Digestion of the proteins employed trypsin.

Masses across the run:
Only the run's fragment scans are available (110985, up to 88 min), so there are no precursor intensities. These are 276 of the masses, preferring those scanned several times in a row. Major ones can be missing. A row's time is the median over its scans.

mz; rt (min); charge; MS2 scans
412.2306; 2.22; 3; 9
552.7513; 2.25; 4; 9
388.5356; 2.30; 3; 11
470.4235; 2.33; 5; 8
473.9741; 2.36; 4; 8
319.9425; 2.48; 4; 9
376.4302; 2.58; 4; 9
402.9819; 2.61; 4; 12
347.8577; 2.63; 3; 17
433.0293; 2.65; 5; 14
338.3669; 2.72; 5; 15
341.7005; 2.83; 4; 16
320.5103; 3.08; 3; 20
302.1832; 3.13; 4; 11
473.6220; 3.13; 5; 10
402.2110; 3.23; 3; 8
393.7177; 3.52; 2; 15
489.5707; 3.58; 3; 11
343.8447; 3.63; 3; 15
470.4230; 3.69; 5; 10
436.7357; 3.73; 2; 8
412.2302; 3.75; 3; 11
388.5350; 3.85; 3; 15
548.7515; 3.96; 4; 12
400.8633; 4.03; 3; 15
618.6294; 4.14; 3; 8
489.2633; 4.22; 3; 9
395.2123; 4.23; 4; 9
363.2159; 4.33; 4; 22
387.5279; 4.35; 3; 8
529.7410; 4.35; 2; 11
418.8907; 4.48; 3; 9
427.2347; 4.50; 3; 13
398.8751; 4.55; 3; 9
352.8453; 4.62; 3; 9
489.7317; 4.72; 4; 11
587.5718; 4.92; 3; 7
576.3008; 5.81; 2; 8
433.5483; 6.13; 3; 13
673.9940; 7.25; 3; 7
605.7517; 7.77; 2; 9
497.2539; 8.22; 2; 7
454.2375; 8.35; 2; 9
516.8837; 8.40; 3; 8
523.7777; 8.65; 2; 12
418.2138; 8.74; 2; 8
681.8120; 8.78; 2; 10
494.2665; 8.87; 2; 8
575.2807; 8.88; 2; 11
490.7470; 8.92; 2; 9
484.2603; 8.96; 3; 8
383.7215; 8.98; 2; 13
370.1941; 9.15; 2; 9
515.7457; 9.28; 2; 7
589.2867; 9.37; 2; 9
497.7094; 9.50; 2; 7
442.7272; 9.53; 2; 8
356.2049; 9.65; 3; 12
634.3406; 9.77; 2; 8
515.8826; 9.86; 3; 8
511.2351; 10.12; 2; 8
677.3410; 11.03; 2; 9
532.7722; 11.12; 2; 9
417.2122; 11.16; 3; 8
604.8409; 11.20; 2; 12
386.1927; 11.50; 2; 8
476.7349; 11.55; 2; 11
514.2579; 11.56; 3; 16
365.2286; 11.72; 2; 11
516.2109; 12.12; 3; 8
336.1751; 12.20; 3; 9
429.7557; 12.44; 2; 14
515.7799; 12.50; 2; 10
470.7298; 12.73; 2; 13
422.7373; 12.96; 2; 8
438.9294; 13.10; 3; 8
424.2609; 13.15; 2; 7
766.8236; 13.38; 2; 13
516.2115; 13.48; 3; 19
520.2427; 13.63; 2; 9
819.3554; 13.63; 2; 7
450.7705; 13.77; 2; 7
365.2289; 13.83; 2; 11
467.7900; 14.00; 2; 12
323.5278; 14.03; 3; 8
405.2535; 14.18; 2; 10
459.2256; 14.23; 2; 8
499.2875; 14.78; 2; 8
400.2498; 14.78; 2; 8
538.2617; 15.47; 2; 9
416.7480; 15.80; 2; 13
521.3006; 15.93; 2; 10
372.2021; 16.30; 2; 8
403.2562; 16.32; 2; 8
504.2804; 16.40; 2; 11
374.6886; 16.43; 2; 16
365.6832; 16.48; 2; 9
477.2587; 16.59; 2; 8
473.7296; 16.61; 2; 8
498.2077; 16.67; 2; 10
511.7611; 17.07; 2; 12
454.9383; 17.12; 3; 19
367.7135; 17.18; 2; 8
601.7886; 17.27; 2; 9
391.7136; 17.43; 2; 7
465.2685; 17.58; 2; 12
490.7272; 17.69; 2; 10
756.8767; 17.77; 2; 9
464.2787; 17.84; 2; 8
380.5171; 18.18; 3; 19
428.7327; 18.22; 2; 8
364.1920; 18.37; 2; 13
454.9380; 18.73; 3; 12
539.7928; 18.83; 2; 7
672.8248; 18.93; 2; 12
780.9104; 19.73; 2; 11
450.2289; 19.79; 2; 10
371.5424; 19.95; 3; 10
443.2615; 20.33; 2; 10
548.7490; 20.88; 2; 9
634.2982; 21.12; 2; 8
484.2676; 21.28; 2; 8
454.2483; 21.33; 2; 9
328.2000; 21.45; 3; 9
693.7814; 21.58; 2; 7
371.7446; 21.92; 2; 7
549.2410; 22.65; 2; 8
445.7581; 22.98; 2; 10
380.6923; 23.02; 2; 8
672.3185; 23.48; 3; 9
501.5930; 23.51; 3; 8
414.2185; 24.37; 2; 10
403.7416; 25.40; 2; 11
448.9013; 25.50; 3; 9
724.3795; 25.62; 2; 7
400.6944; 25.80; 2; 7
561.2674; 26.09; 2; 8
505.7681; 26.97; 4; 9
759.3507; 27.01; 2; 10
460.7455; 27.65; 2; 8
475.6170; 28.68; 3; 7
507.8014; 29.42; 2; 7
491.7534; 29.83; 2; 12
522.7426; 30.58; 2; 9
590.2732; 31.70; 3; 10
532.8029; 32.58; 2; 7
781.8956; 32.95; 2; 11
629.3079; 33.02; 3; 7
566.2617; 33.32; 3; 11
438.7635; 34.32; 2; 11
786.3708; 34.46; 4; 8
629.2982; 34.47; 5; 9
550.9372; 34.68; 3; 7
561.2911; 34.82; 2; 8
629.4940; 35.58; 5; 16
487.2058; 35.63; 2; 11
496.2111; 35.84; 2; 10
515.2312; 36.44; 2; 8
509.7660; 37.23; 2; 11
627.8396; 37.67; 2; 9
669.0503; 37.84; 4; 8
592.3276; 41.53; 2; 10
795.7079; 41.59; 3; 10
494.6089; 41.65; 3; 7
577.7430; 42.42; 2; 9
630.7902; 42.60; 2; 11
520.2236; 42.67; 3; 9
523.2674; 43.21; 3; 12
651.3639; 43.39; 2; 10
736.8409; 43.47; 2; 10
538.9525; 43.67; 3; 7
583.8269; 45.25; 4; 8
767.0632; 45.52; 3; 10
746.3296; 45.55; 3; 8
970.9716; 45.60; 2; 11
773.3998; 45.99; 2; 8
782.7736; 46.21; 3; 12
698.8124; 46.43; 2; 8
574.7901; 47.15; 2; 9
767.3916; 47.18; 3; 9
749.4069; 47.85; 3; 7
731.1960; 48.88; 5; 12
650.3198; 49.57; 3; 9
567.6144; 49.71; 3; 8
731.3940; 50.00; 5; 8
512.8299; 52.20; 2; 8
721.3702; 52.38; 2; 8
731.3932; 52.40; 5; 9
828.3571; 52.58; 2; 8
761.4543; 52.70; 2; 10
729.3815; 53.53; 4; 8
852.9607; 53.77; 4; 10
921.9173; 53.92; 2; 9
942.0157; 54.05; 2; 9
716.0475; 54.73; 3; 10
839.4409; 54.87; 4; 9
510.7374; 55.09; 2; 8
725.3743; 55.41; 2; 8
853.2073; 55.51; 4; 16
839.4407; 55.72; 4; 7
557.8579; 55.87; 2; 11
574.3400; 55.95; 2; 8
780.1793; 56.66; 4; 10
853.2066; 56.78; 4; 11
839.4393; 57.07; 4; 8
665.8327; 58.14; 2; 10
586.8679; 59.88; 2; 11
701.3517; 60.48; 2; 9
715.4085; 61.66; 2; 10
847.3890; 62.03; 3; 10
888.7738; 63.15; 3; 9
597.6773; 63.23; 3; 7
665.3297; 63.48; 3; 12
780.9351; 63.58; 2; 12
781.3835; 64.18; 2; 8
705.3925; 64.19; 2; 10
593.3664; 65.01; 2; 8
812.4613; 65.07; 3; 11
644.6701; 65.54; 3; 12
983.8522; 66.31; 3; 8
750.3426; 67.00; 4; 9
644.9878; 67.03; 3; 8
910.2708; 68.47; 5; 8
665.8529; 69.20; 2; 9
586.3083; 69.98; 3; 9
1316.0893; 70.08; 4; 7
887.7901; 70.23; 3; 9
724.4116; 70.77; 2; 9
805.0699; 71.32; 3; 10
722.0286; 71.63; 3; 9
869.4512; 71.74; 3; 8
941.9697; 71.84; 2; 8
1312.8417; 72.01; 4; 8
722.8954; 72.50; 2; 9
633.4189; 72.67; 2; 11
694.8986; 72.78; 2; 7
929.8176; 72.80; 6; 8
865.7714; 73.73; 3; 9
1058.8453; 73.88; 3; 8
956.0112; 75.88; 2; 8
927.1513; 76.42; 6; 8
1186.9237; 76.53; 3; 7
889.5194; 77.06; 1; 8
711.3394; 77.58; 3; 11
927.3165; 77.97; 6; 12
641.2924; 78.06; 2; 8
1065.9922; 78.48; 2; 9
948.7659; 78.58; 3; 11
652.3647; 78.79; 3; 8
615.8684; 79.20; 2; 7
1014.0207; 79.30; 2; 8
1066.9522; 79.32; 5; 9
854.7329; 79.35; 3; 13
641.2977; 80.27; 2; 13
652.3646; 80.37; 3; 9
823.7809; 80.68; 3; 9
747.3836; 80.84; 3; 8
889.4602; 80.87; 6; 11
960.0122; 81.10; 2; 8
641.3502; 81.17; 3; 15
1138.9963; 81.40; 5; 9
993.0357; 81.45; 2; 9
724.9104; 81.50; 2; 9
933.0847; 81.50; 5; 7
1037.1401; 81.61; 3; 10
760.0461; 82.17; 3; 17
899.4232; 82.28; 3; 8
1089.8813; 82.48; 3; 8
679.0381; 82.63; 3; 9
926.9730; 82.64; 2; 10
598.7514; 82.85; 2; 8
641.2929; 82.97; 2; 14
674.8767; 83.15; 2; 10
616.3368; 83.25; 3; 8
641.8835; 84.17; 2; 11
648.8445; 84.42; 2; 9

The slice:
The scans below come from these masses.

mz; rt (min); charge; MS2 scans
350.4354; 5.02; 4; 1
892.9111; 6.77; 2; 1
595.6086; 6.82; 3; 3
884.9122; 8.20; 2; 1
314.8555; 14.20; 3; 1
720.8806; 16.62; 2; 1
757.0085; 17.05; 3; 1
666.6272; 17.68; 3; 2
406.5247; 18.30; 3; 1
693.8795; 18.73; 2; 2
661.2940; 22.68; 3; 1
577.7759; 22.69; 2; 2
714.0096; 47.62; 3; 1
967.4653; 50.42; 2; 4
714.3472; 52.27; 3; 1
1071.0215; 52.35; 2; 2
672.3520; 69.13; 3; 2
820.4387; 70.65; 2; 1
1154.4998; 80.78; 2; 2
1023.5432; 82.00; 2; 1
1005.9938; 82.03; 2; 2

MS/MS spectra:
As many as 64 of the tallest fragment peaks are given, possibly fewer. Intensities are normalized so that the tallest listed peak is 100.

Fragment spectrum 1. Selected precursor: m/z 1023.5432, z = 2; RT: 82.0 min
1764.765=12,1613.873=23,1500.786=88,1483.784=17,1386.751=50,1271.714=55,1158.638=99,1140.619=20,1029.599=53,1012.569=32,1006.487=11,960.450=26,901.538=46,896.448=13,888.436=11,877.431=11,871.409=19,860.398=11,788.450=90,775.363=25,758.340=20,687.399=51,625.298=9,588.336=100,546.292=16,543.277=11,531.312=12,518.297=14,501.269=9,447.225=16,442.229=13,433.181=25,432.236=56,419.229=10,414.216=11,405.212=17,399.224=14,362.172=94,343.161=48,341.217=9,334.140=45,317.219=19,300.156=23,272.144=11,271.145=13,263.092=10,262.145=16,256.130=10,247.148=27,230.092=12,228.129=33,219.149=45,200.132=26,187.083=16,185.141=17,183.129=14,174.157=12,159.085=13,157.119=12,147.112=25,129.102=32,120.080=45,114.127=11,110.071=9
Peak assignments: {"147.112": "y1+", "317.219": "y3+", "531.312": "y5+", "588.336": "y6+", "687.399": "y7+", "788.450": "y8+", "901.538": "y9+", "1029.599": "y10+", "1158.638": "y11+", "1271.714": "y12+", "1386.751": "y13+", "1500.786": "y14+", "1613.873": "y15+", "247.148": "b2+", "362.172": "b3+", "546.292": "b5+", "775.363": "b7+", "888.436": "b8+", "129.102": "y1-H2O+", "1012.569": "y10-NH3+", "1140.619": "y11-H2O+", "1483.784": "y14-NH3+", "758.340": "b7-NH3+", "871.409": "b8-NH3+", "219.149": "a2+", "518.297": "a5+", "300.156": "internal DAL", "334.140": "internal FDA", "343.161": "internal LND", "447.225": "internal FDAL", "120.080": "imm(F)"}
Likeliest peptide: VFDALNDLEQLTVGVDAVK - 0.99

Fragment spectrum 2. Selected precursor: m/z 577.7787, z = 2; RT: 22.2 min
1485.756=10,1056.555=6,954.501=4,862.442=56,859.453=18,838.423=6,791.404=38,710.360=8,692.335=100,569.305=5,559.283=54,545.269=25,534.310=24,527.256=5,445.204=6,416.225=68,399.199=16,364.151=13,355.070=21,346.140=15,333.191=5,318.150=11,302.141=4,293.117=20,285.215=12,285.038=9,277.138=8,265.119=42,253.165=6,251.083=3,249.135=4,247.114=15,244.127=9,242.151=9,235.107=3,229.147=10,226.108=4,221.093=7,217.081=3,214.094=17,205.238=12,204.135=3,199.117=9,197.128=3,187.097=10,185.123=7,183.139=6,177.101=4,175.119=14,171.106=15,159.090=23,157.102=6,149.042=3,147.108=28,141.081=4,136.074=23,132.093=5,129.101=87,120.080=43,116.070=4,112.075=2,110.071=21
Peak assignments: {"175.119": "y1+", "416.225": "y4+", "545.269": "y5+", "692.335": "y6+", "791.404": "y7+", "862.442": "y8+", "293.117": "b2+", "364.151": "b3+", "399.199": "y4-NH3+", "527.256": "y5-H2O+", "346.140": "b3-H2O+", "445.204": "b4-H2O+", "265.119": "a2+", "235.107": "internal YA", "120.080": "imm(F)", "136.074": "imm(Y)"}
Likeliest peptide: EYAVFEPGSR - 0.99

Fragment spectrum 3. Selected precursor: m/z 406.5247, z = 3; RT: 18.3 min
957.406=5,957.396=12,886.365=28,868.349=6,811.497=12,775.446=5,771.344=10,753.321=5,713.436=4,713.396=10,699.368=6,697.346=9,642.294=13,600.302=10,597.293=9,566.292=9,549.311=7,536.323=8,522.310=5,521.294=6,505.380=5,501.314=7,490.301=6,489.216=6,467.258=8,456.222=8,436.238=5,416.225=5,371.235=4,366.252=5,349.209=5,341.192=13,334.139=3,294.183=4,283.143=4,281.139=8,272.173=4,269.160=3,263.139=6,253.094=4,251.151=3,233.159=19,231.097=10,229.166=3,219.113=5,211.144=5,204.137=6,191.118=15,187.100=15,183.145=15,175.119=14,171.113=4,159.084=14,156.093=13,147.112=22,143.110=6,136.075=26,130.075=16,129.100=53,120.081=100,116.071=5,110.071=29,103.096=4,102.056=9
Peak assignments: {"147.112": "y1+", "204.137": "y2+", "341.192": "y3+", "456.222": "y4+", "642.294": "y5+", "771.344": "y6+", "886.365": "y7+", "957.406": "y8+", "753.321": "y6-H2O+", "868.349": "y7-H2O+", "334.139": "internal FAD", "102.056": "imm(E)", "110.071": "imm(H)", "120.081": "imm(F)"}
Likeliest peptide: IFADEWDHGK - 0.99

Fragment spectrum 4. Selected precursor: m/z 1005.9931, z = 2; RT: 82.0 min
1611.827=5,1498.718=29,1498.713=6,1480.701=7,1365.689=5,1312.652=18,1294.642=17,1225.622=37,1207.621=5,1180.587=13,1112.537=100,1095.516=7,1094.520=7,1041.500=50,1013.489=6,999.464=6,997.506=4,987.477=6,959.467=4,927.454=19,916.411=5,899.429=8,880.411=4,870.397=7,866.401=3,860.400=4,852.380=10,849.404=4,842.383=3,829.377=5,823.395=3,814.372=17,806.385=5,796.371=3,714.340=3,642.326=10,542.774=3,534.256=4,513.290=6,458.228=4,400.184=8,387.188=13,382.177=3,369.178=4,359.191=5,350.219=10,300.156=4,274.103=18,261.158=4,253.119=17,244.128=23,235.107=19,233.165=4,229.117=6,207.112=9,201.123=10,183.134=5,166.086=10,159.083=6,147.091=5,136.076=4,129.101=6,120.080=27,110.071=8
Peak assignments: {"166.086": "y1+", "253.119": "y2+", "400.184": "y3+", "1498.713": "y14+", "350.219": "b3+", "513.290": "b4+", "642.326": "b5+", "814.372": "b7+", "927.454": "b8+", "1041.500": "b9+", "1112.537": "b10+", "1225.622": "b11+", "1312.652": "b12+", "1498.718": "b14+", "235.107": "y2-H2O+", "382.177": "y3-H2O+", "1180.587": "y11-NH3+", "796.371": "b7-H2O+", "1094.520": "b10-H2O+", "1095.516": "b10-NH3+", "1207.621": "b11-H2O+", "1294.642": "b12-H2O+", "1365.689": "b13-H2O+", "1480.701": "b14-H2O+", "201.123": "internal LS", "229.117": "internal DL", "233.165": "internal IF-CO", "261.158": "internal IF", "274.103": "internal SAD", "300.156": "internal ADI", "387.188": "internal LSAD", "110.071": "imm(H)", "120.080": "imm(F)", "136.076": "imm(Y)"}
Likeliest peptide: LVHYEGDLNALSADIFSF - 0.98

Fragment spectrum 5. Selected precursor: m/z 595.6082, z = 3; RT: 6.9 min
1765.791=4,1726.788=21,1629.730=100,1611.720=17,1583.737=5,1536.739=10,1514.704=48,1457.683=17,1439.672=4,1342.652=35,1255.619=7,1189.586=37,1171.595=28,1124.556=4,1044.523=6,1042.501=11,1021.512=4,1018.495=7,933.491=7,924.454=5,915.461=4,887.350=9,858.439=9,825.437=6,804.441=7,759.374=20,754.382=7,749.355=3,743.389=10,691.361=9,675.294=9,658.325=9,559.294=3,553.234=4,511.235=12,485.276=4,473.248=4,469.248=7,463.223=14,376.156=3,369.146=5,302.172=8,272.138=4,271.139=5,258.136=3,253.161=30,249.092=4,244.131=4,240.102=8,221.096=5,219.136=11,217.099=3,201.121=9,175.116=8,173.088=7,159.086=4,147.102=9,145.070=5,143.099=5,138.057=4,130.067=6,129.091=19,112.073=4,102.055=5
Peak assignments: {"175.116": "y1+", "473.248": "y5+", "658.325": "y7+", "759.374": "y8+", "858.439": "y9+", "1044.523": "y10+", "1439.672": "y14+", "1536.739": "y15+", "249.092": "b2+", "221.096": "a2+"}
Likeliest peptide: M(+15.99)TPSGHNWVTGQGSGPR - 0.90

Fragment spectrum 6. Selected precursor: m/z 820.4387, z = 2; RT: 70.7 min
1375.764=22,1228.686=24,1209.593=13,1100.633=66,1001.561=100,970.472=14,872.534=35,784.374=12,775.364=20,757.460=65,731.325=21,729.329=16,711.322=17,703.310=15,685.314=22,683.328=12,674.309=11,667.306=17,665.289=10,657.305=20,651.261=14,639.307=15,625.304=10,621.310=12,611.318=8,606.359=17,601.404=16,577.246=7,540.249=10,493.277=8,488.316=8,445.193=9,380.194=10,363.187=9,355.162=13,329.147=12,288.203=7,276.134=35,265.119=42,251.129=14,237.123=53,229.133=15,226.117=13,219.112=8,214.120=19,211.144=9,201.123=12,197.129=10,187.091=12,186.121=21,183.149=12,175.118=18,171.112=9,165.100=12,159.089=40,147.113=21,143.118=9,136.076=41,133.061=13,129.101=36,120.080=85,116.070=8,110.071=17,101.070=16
Peak assignments: {"175.118": "y1+", "288.203": "y2+", "488.316": "y4+", "601.404": "y5+", "872.534": "y8+", "1001.561": "y9+", "1100.633": "y10+", "1228.686": "y11+", "1375.764": "y12+", "265.119": "b2+", "540.249": "b4+", "639.307": "b5+", "621.310": "b5-H2O+", "237.123": "a2+", "611.318": "a5+", "201.123": "internal LS", "276.134": "internal FQ", "101.070": "imm(Q)", "120.080": "imm(F)", "136.076": "imm(Y)"}
Likeliest peptide: TYFQVEDGVLSLIR - 0.99

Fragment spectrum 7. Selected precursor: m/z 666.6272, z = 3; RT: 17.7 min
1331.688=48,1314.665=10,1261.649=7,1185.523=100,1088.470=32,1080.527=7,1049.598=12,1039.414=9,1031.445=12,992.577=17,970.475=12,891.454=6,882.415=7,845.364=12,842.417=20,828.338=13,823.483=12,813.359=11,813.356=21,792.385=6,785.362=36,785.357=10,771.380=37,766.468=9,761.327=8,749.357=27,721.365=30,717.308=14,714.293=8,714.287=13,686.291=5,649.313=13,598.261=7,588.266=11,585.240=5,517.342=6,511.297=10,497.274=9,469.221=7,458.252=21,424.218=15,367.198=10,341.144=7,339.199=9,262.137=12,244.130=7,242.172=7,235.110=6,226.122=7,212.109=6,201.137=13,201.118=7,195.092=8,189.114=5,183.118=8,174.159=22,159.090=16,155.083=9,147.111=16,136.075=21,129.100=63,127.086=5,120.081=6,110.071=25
Peak assignments: {"147.111": "y1+", "262.137": "y2+", "588.266": "y4+", "717.308": "y5+", "845.364": "y6+", "1031.445": "y7+", "1088.470": "y8+", "1185.523": "y9+", "585.240": "b5+", "714.287": "b6+", "813.356": "b7+", "129.100": "y1-H2O+", "244.130": "y2-H2O+", "828.338": "y6-NH3+", "749.357": "b7-CH4SO+", "686.291": "a6+", "785.362": "a7+", "469.221": "internal PGWQ", "598.261": "internal PGWQE", "761.327": "internal PGWQEY", "110.071": "imm(H)", "136.075": "imm(Y)", "159.090": "imm(W)"}
Likeliest peptide: HGM(+15.99)KDEVPGWQEYYDK - 0.99

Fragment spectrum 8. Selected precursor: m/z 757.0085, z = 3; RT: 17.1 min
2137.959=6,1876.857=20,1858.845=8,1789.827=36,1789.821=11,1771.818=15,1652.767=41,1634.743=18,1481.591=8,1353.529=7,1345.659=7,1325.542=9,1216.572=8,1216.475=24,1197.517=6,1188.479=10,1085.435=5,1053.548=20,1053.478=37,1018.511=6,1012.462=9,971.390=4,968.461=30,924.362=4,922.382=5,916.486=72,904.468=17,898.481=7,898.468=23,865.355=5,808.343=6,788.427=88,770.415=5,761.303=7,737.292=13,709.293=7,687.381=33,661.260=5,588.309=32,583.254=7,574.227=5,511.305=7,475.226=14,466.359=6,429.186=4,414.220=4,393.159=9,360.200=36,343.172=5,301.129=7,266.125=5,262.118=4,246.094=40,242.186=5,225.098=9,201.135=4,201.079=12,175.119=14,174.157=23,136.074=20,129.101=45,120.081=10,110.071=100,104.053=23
Peak assignments: {"175.119": "y1+", "360.200": "y3+", "475.226": "y4+", "588.309": "y5+", "687.381": "y6+", "788.427": "y7+", "916.486": "y8+", "1053.548": "y9+", "1345.659": "y11+", "1652.767": "y14+", "1789.827": "y15+", "1876.857": "y16+", "1012.462": "y17++", "2137.959": "y18+", "246.094": "b2+", "393.159": "b3+", "761.303": "b7+", "924.362": "b8+", "1216.475": "b10+", "1353.529": "b11+", "1481.591": "b12+", "343.172": "y3-NH3+", "770.415": "y7-H2O+", "898.468": "y8-H2O+", "1634.743": "y14-H2O+", "1771.818": "y15-H2O+", "1858.845": "y16-H2O+", "1188.479": "a10+", "1325.542": "a11+", "225.098": "internal SH", "262.118": "internal NF", "266.125": "internal HQ", "301.129": "internal YH", "429.186": "internal YHQ", "104.053": "imm(M)", "110.071": "imm(H)", "120.081": "imm(F)", "136.074": "imm(Y)"}
Likeliest peptide: MNFSHGSYEYHQTVLDNAR - 0.99

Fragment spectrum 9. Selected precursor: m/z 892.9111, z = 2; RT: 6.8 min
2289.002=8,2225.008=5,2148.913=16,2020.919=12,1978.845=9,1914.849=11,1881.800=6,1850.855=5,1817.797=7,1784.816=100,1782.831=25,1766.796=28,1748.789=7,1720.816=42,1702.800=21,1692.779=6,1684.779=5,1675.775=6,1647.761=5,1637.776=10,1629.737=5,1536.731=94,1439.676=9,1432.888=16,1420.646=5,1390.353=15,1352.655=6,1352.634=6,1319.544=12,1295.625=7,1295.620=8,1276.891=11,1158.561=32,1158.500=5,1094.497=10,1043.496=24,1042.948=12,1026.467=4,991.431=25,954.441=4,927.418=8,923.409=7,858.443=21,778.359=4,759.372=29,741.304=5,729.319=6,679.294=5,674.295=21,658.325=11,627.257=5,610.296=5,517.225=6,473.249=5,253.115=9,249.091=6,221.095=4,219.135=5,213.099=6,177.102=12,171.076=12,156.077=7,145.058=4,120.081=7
The same neutral mass as scan 5, at another charge and at about the same time. The peaks in common include that scan's b2+, y5+, y7+, y8+, y9+, y14+ and y15+.
Peak assignments: {"473.249": "y5+", "658.325": "y7+", "759.372": "y8+", "858.443": "y9+", "1158.561": "y11+", "1295.625": "y12+", "1352.655": "y13+", "1439.676": "y14+", "1536.731": "y15+", "1637.776": "y16+", "249.091": "b2+", "627.257": "b6+", "741.304": "b7+", "221.095": "a2+", "1784.816": "precursor+", "679.294": "internal PSGHNW"}
Likeliest peptide: M(+15.99)TPSGHNWVTGQGSGPR - 0.99

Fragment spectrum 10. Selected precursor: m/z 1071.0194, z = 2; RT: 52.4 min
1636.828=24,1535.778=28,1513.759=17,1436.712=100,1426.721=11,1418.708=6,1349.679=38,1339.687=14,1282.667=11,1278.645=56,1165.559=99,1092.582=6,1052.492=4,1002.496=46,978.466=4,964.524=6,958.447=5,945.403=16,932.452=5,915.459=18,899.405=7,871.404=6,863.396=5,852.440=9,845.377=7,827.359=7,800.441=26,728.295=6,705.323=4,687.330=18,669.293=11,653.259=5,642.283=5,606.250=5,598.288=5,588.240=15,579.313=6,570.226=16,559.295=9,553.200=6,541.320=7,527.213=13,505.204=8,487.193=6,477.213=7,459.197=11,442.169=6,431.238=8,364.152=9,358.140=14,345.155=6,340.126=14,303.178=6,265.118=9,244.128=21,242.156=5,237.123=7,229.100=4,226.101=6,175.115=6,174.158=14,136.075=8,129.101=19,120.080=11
Peak assignments: {"303.178": "y2+", "431.238": "y3+", "559.295": "y4+", "800.441": "y6+", "915.459": "y7+", "1002.496": "y8+", "1165.559": "y9+", "1278.645": "y10+", "1349.679": "y11+", "1436.712": "y12+", "1535.778": "y13+", "1636.828": "y14+", "358.140": "b3+", "505.204": "b4+", "606.250": "b5+", "705.323": "b6+", "863.396": "b8+", "1418.708": "y12-H2O+", "340.126": "b3-H2O+", "487.193": "b4-H2O+", "588.240": "b5-H2O+", "845.377": "b8-H2O+", "477.213": "a4+", "120.080": "imm(F)", "136.075": "imm(Y)"}
Likeliest peptide: ENNFTVSAIYSDLQQQQR - 0.99

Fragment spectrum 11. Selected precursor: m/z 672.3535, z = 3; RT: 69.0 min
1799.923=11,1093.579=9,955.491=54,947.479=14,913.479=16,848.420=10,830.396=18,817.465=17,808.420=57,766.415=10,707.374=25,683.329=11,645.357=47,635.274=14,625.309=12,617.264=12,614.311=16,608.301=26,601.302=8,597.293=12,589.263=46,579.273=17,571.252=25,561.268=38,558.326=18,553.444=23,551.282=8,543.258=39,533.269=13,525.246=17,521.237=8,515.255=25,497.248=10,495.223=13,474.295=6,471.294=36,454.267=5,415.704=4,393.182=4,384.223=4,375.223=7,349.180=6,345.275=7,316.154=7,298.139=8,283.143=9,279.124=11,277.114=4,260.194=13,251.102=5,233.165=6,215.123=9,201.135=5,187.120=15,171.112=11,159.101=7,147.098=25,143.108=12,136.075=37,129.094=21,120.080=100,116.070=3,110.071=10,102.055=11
Peak assignments: {"260.194": "y2+", "471.294": "y4+", "558.326": "y5+", "645.357": "y6+", "808.420": "y7+", "955.491": "y8+", "171.112": "b2+", "515.255": "b5+", "614.311": "b6+", "848.420": "b8+", "947.479": "b9+", "454.267": "y4-NH3+", "597.293": "b6-NH3+", "830.396": "b8-H2O+", "251.102": "internal YS", "102.055": "imm(E)", "120.080": "imm(F)", "136.075": "imm(Y)"}
Likeliest peptide: VAESQVFSVLFYSSPNLK - 0.99

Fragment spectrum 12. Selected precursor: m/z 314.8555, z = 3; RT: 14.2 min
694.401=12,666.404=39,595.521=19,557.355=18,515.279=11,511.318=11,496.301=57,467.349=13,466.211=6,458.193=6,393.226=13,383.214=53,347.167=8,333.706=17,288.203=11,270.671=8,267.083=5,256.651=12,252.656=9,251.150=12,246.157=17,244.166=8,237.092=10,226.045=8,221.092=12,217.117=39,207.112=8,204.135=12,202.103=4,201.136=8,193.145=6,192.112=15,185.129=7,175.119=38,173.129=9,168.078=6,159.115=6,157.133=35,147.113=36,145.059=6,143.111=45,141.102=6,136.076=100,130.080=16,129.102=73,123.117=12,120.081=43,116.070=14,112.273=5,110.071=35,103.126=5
Peak assignments: {"175.119": "y1+", "246.157": "y2+", "383.214": "y3+", "192.112": "y3++", "496.301": "y4+", "666.404": "y6+", "333.706": "y6++", "110.071": "imm(H)", "136.076": "imm(Y)"}
Likeliest peptide: LYGLIHAR - 0.99

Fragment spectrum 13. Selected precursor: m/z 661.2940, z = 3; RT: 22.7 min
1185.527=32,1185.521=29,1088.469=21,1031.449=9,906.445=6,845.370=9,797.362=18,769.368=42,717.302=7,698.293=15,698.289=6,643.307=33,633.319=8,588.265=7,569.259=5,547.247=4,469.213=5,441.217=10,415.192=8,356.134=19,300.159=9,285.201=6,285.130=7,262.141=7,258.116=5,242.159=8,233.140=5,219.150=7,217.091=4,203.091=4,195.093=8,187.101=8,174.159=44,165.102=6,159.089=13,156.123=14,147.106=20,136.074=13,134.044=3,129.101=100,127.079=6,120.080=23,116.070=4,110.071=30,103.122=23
Against scan 7, this peptide measures about 16.00 Da lighter. The peaks in common include scan 7's y2+, y4+, y6+, y7+, y8+ and y9+. Moved by the same mass: that scan's b6+ to 698.293, b7+ to 797.362.
Peak assignments: {"262.141": "y2+", "588.265": "y4+", "845.370": "y6+", "1031.449": "y7+", "1088.469": "y8+", "1185.521": "y9+", "285.130": "b5++", "698.293": "b6+", "797.362": "b7+", "129.101": "y1-H2O+", "769.368": "a7+", "110.071": "imm(H)", "136.074": "imm(Y)"}
Likeliest peptide: HGMKDEVPGWQEYYDK - 0.99

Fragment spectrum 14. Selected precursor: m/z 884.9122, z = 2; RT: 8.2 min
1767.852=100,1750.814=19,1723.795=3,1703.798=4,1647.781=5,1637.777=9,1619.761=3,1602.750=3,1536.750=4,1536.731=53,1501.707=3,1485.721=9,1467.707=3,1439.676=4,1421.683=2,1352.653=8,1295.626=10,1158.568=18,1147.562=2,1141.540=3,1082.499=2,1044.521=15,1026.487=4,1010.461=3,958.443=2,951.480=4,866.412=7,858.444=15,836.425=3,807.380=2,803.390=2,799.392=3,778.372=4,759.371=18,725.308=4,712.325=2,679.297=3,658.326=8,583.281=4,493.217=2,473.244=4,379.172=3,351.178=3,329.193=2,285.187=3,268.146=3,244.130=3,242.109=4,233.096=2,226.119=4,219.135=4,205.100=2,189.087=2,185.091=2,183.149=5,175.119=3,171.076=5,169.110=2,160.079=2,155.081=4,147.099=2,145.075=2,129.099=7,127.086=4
Compared with scan 5, this peptide measures about 15.99 Da lighter. Recurring here: that scan's y1+, y5+, y7+, y8+, y9+, y10+, y14+ and y15+. Moved by the same mass: scan 5's b2+ to 233.096.
Peak assignments: {"175.119": "y1+", "329.193": "y3+", "473.244": "y5+", "658.326": "y7+", "759.371": "y8+", "858.444": "y9+", "1044.521": "y10+", "1158.568": "y11+", "1295.626": "y12+", "1352.653": "y13+", "1439.676": "y14+", "1536.731": "y15+", "1637.777": "y16+", "233.096": "b2+", "725.308": "b7+", "1141.540": "y11-NH3+", "1619.761": "y16-H2O+", "205.100": "a2+", "127.086": "internal GP-CO", "155.081": "internal GP", "185.091": "internal PS", "379.172": "internal PSGH", "493.217": "internal PSGHN", "679.297": "internal PSGHNW"}
Likeliest peptide: MTPSGHNWVTGQGSGPR - 0.99

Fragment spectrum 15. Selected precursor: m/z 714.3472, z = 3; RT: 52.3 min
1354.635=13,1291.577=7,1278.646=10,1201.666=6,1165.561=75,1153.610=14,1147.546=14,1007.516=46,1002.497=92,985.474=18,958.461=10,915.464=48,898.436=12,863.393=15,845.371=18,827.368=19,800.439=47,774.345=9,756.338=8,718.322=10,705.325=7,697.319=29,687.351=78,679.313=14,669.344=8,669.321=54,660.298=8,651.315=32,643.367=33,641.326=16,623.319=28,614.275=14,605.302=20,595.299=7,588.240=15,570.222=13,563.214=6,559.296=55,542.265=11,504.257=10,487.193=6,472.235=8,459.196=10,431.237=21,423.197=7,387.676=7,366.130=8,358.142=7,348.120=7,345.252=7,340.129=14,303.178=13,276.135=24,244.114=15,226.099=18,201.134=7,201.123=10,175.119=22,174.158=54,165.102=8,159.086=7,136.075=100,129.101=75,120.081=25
Same neutral mass as scan 10, in a different charge state and at about the same time. Shared peaks include that scan's y2+, y3+, y4+, y6+, y7+, y8+, y9+ and y10+.
Peak assignments: {"175.119": "y1+", "303.178": "y2+", "431.237": "y3+", "559.296": "y4+", "687.351": "y5+", "800.439": "y6+", "915.464": "y7+", "1002.497": "y8+", "1165.561": "y9+", "1278.646": "y10+", "705.325": "b6+", "863.393": "b8+", "542.265": "y4-NH3+", "898.436": "y7-NH3+", "985.474": "y8-NH3+", "1147.546": "y9-H2O+", "340.129": "b3-H2O+", "487.193": "b4-H2O+", "588.240": "b5-H2O+", "774.345": "b7-H2O+", "958.461": "b9-H2O+", "201.123": "internal TV", "348.120": "internal YSD-H2O", "366.130": "internal YSD", "120.081": "imm(F)", "136.075": "imm(Y)"}
Likeliest peptide: ENNFTVSAIYSDLQQQQR - 0.99

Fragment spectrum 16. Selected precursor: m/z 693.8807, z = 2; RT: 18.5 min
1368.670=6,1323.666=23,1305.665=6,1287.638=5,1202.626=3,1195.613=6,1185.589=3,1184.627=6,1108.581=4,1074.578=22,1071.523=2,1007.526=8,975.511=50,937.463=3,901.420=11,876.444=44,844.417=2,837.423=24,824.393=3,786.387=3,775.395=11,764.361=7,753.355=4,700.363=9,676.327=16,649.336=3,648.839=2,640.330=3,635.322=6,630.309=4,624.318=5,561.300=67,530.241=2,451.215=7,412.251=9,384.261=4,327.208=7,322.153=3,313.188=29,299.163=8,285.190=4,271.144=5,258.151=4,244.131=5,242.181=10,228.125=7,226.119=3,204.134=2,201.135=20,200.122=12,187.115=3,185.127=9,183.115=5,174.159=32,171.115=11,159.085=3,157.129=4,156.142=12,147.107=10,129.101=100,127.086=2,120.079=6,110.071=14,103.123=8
Peak assignments: {"561.300": "y5+", "676.327": "y6+", "775.395": "y7+", "876.444": "y8+", "975.511": "y9+", "1074.578": "y10+", "185.127": "b2+", "313.188": "b3+", "412.251": "b4+", "1184.627": "y11-H2O+", "1195.613": "b12-NH3+", "285.190": "a3+", "384.261": "a4+"}
Likeliest peptide: IAQVVTVDPSTTR - 0.99

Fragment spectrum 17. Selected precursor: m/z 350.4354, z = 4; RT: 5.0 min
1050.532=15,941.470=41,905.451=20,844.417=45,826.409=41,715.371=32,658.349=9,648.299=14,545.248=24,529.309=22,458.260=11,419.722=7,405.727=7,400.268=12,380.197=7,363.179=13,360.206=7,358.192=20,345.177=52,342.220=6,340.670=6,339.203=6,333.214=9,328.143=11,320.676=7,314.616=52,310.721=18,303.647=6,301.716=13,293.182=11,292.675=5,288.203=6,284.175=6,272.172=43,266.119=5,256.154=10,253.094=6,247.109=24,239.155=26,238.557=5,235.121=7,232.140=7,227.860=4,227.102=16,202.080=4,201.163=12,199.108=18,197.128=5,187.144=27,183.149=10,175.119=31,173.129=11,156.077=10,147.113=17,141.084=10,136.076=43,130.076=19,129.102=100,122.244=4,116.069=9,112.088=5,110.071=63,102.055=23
Peak assignments: {"175.119": "y1+", "272.172": "y2+", "400.268": "y3+", "529.309": "y4+", "658.349": "y5+", "715.371": "y6+", "358.192": "y6++", "844.417": "y7+", "941.470": "y8+", "345.177": "b3+", "458.260": "b4+", "256.154": "y4-H2O++", "320.676": "y5-H2O++", "826.409": "y7-H2O+", "102.055": "imm(E)", "112.088": "imm(R-NH3)"}
Likeliest peptide: KTDLPEGEEKPR - 0.99

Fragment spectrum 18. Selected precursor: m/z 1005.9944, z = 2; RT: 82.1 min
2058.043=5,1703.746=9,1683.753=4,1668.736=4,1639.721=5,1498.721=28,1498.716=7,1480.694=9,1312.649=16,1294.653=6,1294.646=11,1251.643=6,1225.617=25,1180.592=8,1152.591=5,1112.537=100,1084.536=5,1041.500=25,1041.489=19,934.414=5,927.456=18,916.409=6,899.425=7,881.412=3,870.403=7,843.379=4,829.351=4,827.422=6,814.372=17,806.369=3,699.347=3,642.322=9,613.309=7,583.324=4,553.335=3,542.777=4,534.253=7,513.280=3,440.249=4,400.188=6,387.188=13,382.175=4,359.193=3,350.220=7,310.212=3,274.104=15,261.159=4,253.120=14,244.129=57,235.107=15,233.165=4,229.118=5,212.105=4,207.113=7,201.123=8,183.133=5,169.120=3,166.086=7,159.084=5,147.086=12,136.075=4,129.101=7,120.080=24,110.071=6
The same precursor as scan 4 and at about the same time. Shared peaks include scan 4's b9+, b10+, b11+, b12+, b14+, y1+, y2+ and y3+.
Peak assignments: {"166.086": "y1+", "253.120": "y2+", "400.188": "y3+", "1084.536": "y10+", "350.220": "b3+", "513.280": "b4+", "642.322": "b5+", "699.347": "b6+", "814.372": "b7+", "927.456": "b8+", "1041.500": "b9+", "1112.537": "b10+", "1225.617": "b11+", "613.309": "b11++", "1312.649": "b12+", "1498.716": "b14+", "235.107": "y2-H2O+", "382.175": "y3-H2O+", "1180.592": "y11-NH3+", "1294.646": "b12-H2O+", "1480.694": "b14-H2O+", "201.123": "internal LS", "229.118": "internal DL", "233.165": "internal IF-CO", "261.159": "internal IF", "274.104": "internal SAD", "387.188": "internal LSAD", "110.071": "imm(H)", "120.080": "imm(F)", "136.075": "imm(Y)"}
Likeliest peptide: LVHYEGDLNALSADIFSF - 0.99

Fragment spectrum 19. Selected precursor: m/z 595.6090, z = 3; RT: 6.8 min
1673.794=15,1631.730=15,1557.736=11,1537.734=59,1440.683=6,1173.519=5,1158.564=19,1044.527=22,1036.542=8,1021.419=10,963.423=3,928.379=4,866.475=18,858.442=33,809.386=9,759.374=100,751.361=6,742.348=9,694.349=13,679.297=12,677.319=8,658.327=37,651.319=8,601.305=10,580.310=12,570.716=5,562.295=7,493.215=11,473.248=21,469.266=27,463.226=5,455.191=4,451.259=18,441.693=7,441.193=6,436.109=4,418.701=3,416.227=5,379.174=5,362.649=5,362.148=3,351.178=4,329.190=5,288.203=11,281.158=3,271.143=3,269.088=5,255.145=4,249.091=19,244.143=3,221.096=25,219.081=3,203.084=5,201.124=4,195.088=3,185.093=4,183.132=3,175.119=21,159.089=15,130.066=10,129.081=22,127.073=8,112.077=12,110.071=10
Same precursor as scan 5 and at about the same time. The peaks in common include that scan's b2+, y1+, y5+, y7+, y8+, y9+ and y10+.
Peak assignments: {"175.119": "y1+", "329.190": "y3+", "416.227": "y4+", "473.248": "y5+", "601.305": "y6+", "658.327": "y7+", "759.374": "y8+", "858.442": "y9+", "1044.527": "y10+", "1158.564": "y11+", "249.091": "b2+", "255.145": "y2-NH3+", "742.348": "y8-NH3+", "185.093": "b2-CH4SO+", "362.148": "b7-H2O++", "455.191": "b8-H2O++", "221.096": "a2+", "195.088": "internal GH", "201.124": "internal VT", "379.174": "internal PSGH", "493.215": "internal PSGHN", "679.297": "internal PSGHNW", "110.071": "imm(H)", "159.089": "imm(W)"}
Likeliest peptide: M(+15.99)TPSGHNWVTGQGSGPR - 0.99

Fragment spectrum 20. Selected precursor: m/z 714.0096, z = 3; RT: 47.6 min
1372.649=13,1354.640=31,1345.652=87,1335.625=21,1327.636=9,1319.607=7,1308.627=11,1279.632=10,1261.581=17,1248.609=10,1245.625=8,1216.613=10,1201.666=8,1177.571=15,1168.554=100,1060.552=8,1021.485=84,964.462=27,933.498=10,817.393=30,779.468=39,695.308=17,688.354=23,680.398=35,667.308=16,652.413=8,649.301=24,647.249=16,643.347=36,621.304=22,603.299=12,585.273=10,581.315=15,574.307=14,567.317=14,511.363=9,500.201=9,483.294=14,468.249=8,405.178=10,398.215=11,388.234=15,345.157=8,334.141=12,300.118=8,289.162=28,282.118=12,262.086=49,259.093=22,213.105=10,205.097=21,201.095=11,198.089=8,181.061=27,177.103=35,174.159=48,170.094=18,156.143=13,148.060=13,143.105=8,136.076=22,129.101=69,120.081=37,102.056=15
Peak assignments: {"398.215": "y3+", "933.498": "y7+", "1177.571": "y9+", "1248.609": "y10+", "1345.652": "y11+", "205.097": "b2+", "334.141": "b3+", "405.178": "b4+", "129.101": "y1-H2O+", "1327.636": "y11-H2O+", "177.103": "a2+", "102.056": "imm(E)", "120.081": "imm(F)", "136.076": "imm(Y)"}
Likeliest peptide: GFEAVAGYPADEFQFIHNK - 0.90

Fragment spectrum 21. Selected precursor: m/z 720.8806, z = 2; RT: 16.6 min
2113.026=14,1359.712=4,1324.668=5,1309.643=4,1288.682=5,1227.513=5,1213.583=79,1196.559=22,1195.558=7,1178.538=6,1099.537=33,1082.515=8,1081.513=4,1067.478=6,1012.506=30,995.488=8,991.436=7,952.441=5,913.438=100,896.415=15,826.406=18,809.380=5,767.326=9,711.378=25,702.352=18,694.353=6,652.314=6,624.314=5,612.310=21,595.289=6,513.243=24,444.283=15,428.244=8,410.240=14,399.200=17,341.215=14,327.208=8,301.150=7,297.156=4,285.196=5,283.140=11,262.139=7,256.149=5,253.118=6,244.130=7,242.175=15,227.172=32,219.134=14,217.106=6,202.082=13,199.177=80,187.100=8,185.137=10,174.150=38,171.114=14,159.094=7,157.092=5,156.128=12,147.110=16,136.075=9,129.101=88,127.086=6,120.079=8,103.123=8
Peak assignments: {"147.110": "y1+", "262.139": "y2+", "399.200": "y3+", "513.243": "y4+", "612.310": "y5+", "711.378": "y6+", "826.406": "y7+", "913.438": "y8+", "1012.506": "y9+", "1099.537": "y10+", "1213.583": "y11+", "227.172": "b2+", "341.215": "b3+", "428.244": "b4+", "129.101": "y1-H2O+", "244.130": "y2-H2O+", "595.289": "y5-NH3+", "694.353": "y6-NH3+", "809.380": "y7-NH3+", "896.415": "y8-NH3+", "995.488": "y9-NH3+", "1082.515": "y10-NH3+", "1195.558": "y11-H2O+", "1196.559": "y11-NH3+", "1309.643": "y12-NH3+", "410.240": "b4-H2O+", "199.177": "a2+", "202.082": "internal NS", "283.140": "internal NSV-H2O", "301.150": "internal NSV"}
Likeliest peptide: LINSVSDVVNHDK with an M+1 precursor - 0.99

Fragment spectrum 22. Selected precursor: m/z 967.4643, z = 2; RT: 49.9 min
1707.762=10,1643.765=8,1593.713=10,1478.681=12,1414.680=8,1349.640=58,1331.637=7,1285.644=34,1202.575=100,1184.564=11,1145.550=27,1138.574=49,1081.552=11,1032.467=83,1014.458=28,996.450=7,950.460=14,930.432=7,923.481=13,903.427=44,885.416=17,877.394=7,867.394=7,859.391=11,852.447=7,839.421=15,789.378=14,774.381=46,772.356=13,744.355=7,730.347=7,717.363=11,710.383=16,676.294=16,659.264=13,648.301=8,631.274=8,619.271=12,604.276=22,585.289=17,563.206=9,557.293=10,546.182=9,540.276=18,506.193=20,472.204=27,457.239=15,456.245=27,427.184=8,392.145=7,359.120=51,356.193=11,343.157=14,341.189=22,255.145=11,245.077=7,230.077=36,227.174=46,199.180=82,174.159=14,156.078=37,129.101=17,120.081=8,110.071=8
Peak assignments: {"156.078": "y1+", "255.145": "y2+", "356.193": "y3+", "457.239": "y4+", "604.276": "y5+", "717.363": "y6+", "774.381": "y7+", "903.427": "y8+", "1032.467": "y9+", "1145.550": "y10+", "1202.575": "y11+", "1349.640": "y12+", "1478.681": "y13+", "1593.713": "y14+", "1707.762": "y15+", "227.174": "b2+", "456.245": "b4+", "585.289": "b5+", "789.378": "b7+", "540.276": "y5-CH4SO+", "710.383": "y7-CH4SO+", "839.421": "y8-CH4SO+", "885.416": "y8-H2O+", "1081.552": "y10-CH4SO+", "1138.574": "y11-CH4SO+", "1184.564": "y11-H2O+", "1285.644": "y12-CH4SO+", "1331.637": "y12-H2O+", "1414.680": "y13-CH4SO+", "1643.765": "y15-CH4SO+", "772.356": "b7-NH3+", "199.180": "a2+", "557.293": "a5+", "230.077": "internal ND", "245.077": "internal DE", "359.120": "internal NDE", "392.145": "internal DEF", "472.204": "internal INDE", "110.071": "imm(H)", "120.081": "imm(F)"}
Likeliest peptide: IINDEFGIEEGLM(+15.99)TTVH - 0.99

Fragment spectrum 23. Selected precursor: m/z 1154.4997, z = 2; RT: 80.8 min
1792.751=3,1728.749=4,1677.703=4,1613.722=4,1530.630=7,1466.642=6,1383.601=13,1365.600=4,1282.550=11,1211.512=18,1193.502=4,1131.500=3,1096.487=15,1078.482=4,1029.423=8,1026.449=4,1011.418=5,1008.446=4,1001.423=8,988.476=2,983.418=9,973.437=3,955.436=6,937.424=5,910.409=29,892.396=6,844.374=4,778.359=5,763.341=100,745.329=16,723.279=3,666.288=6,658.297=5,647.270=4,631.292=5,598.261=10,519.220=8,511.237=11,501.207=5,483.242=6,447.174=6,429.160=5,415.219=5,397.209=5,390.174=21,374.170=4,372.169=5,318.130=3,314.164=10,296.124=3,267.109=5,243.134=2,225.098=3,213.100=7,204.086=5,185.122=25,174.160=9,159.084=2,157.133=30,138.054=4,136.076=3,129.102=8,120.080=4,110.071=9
Peak assignments: {"390.174": "y3+", "519.220": "y4+", "666.288": "y5+", "763.341": "y6+", "910.409": "y7+", "1096.487": "y8+", "1211.512": "y9+", "1282.550": "y10+", "1383.601": "y11+", "1530.630": "y12+", "1677.703": "y13+", "415.219": "b4+", "631.292": "b6+", "778.359": "b7+", "1026.449": "b9+", "372.169": "y3-H2O+", "501.207": "y4-H2O+", "745.329": "y6-H2O+", "892.396": "y7-H2O+", "1078.482": "y8-H2O+", "1193.502": "y9-H2O+", "1365.600": "y11-H2O+", "1466.642": "y12-CH4SO+", "397.209": "b4-H2O+", "157.133": "a2+", "225.098": "internal HS", "243.134": "internal IE", "267.109": "internal EH", "318.130": "internal TTD", "374.170": "internal PFE", "447.174": "internal ETTD", "598.261": "internal PFEHS", "110.071": "imm(H)", "120.080": "imm(F)"}
Likeliest peptide: AIETTDFM(+15.99)TADWFPFEHSF - 0.99

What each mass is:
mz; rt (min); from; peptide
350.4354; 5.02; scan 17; KTDLPEGEEKPR
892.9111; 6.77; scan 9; M(+15.99)TPSGHNWVTGQGSGPR
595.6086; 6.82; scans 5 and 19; M(+15.99)TPSGHNWVTGQGSGPR
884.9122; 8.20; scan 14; MTPSGHNWVTGQGSGPR
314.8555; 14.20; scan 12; LYGLIHAR
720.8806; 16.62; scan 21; LINSVSDVVNHDK with an M+1 precursor
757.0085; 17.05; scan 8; MNFSHGSYEYHQTVLDNAR
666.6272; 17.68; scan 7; HGM(+15.99)KDEVPGWQEYYDK
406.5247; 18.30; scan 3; IFADEWDHGK
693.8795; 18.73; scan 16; IAQVVTVDPSTTR
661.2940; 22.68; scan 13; HGMKDEVPGWQEYYDK
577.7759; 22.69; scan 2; EYAVFEPGSR
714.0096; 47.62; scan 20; GFEAVAGYPADEFQFIHNK
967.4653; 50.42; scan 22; IINDEFGIEEGLM(+15.99)TTVH
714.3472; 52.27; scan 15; ENNFTVSAIYSDLQQQQR
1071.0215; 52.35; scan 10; ENNFTVSAIYSDLQQQQR
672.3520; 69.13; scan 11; VAESQVFSVLFYSSPNLK
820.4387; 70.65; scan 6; TYFQVEDGVLSLIR
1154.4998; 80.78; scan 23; AIETTDFM(+15.99)TADWFPFEHSF
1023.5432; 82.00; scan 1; VFDALNDLEQLTVGVDAVK
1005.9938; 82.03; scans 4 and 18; LVHYEGDLNALSADIFSF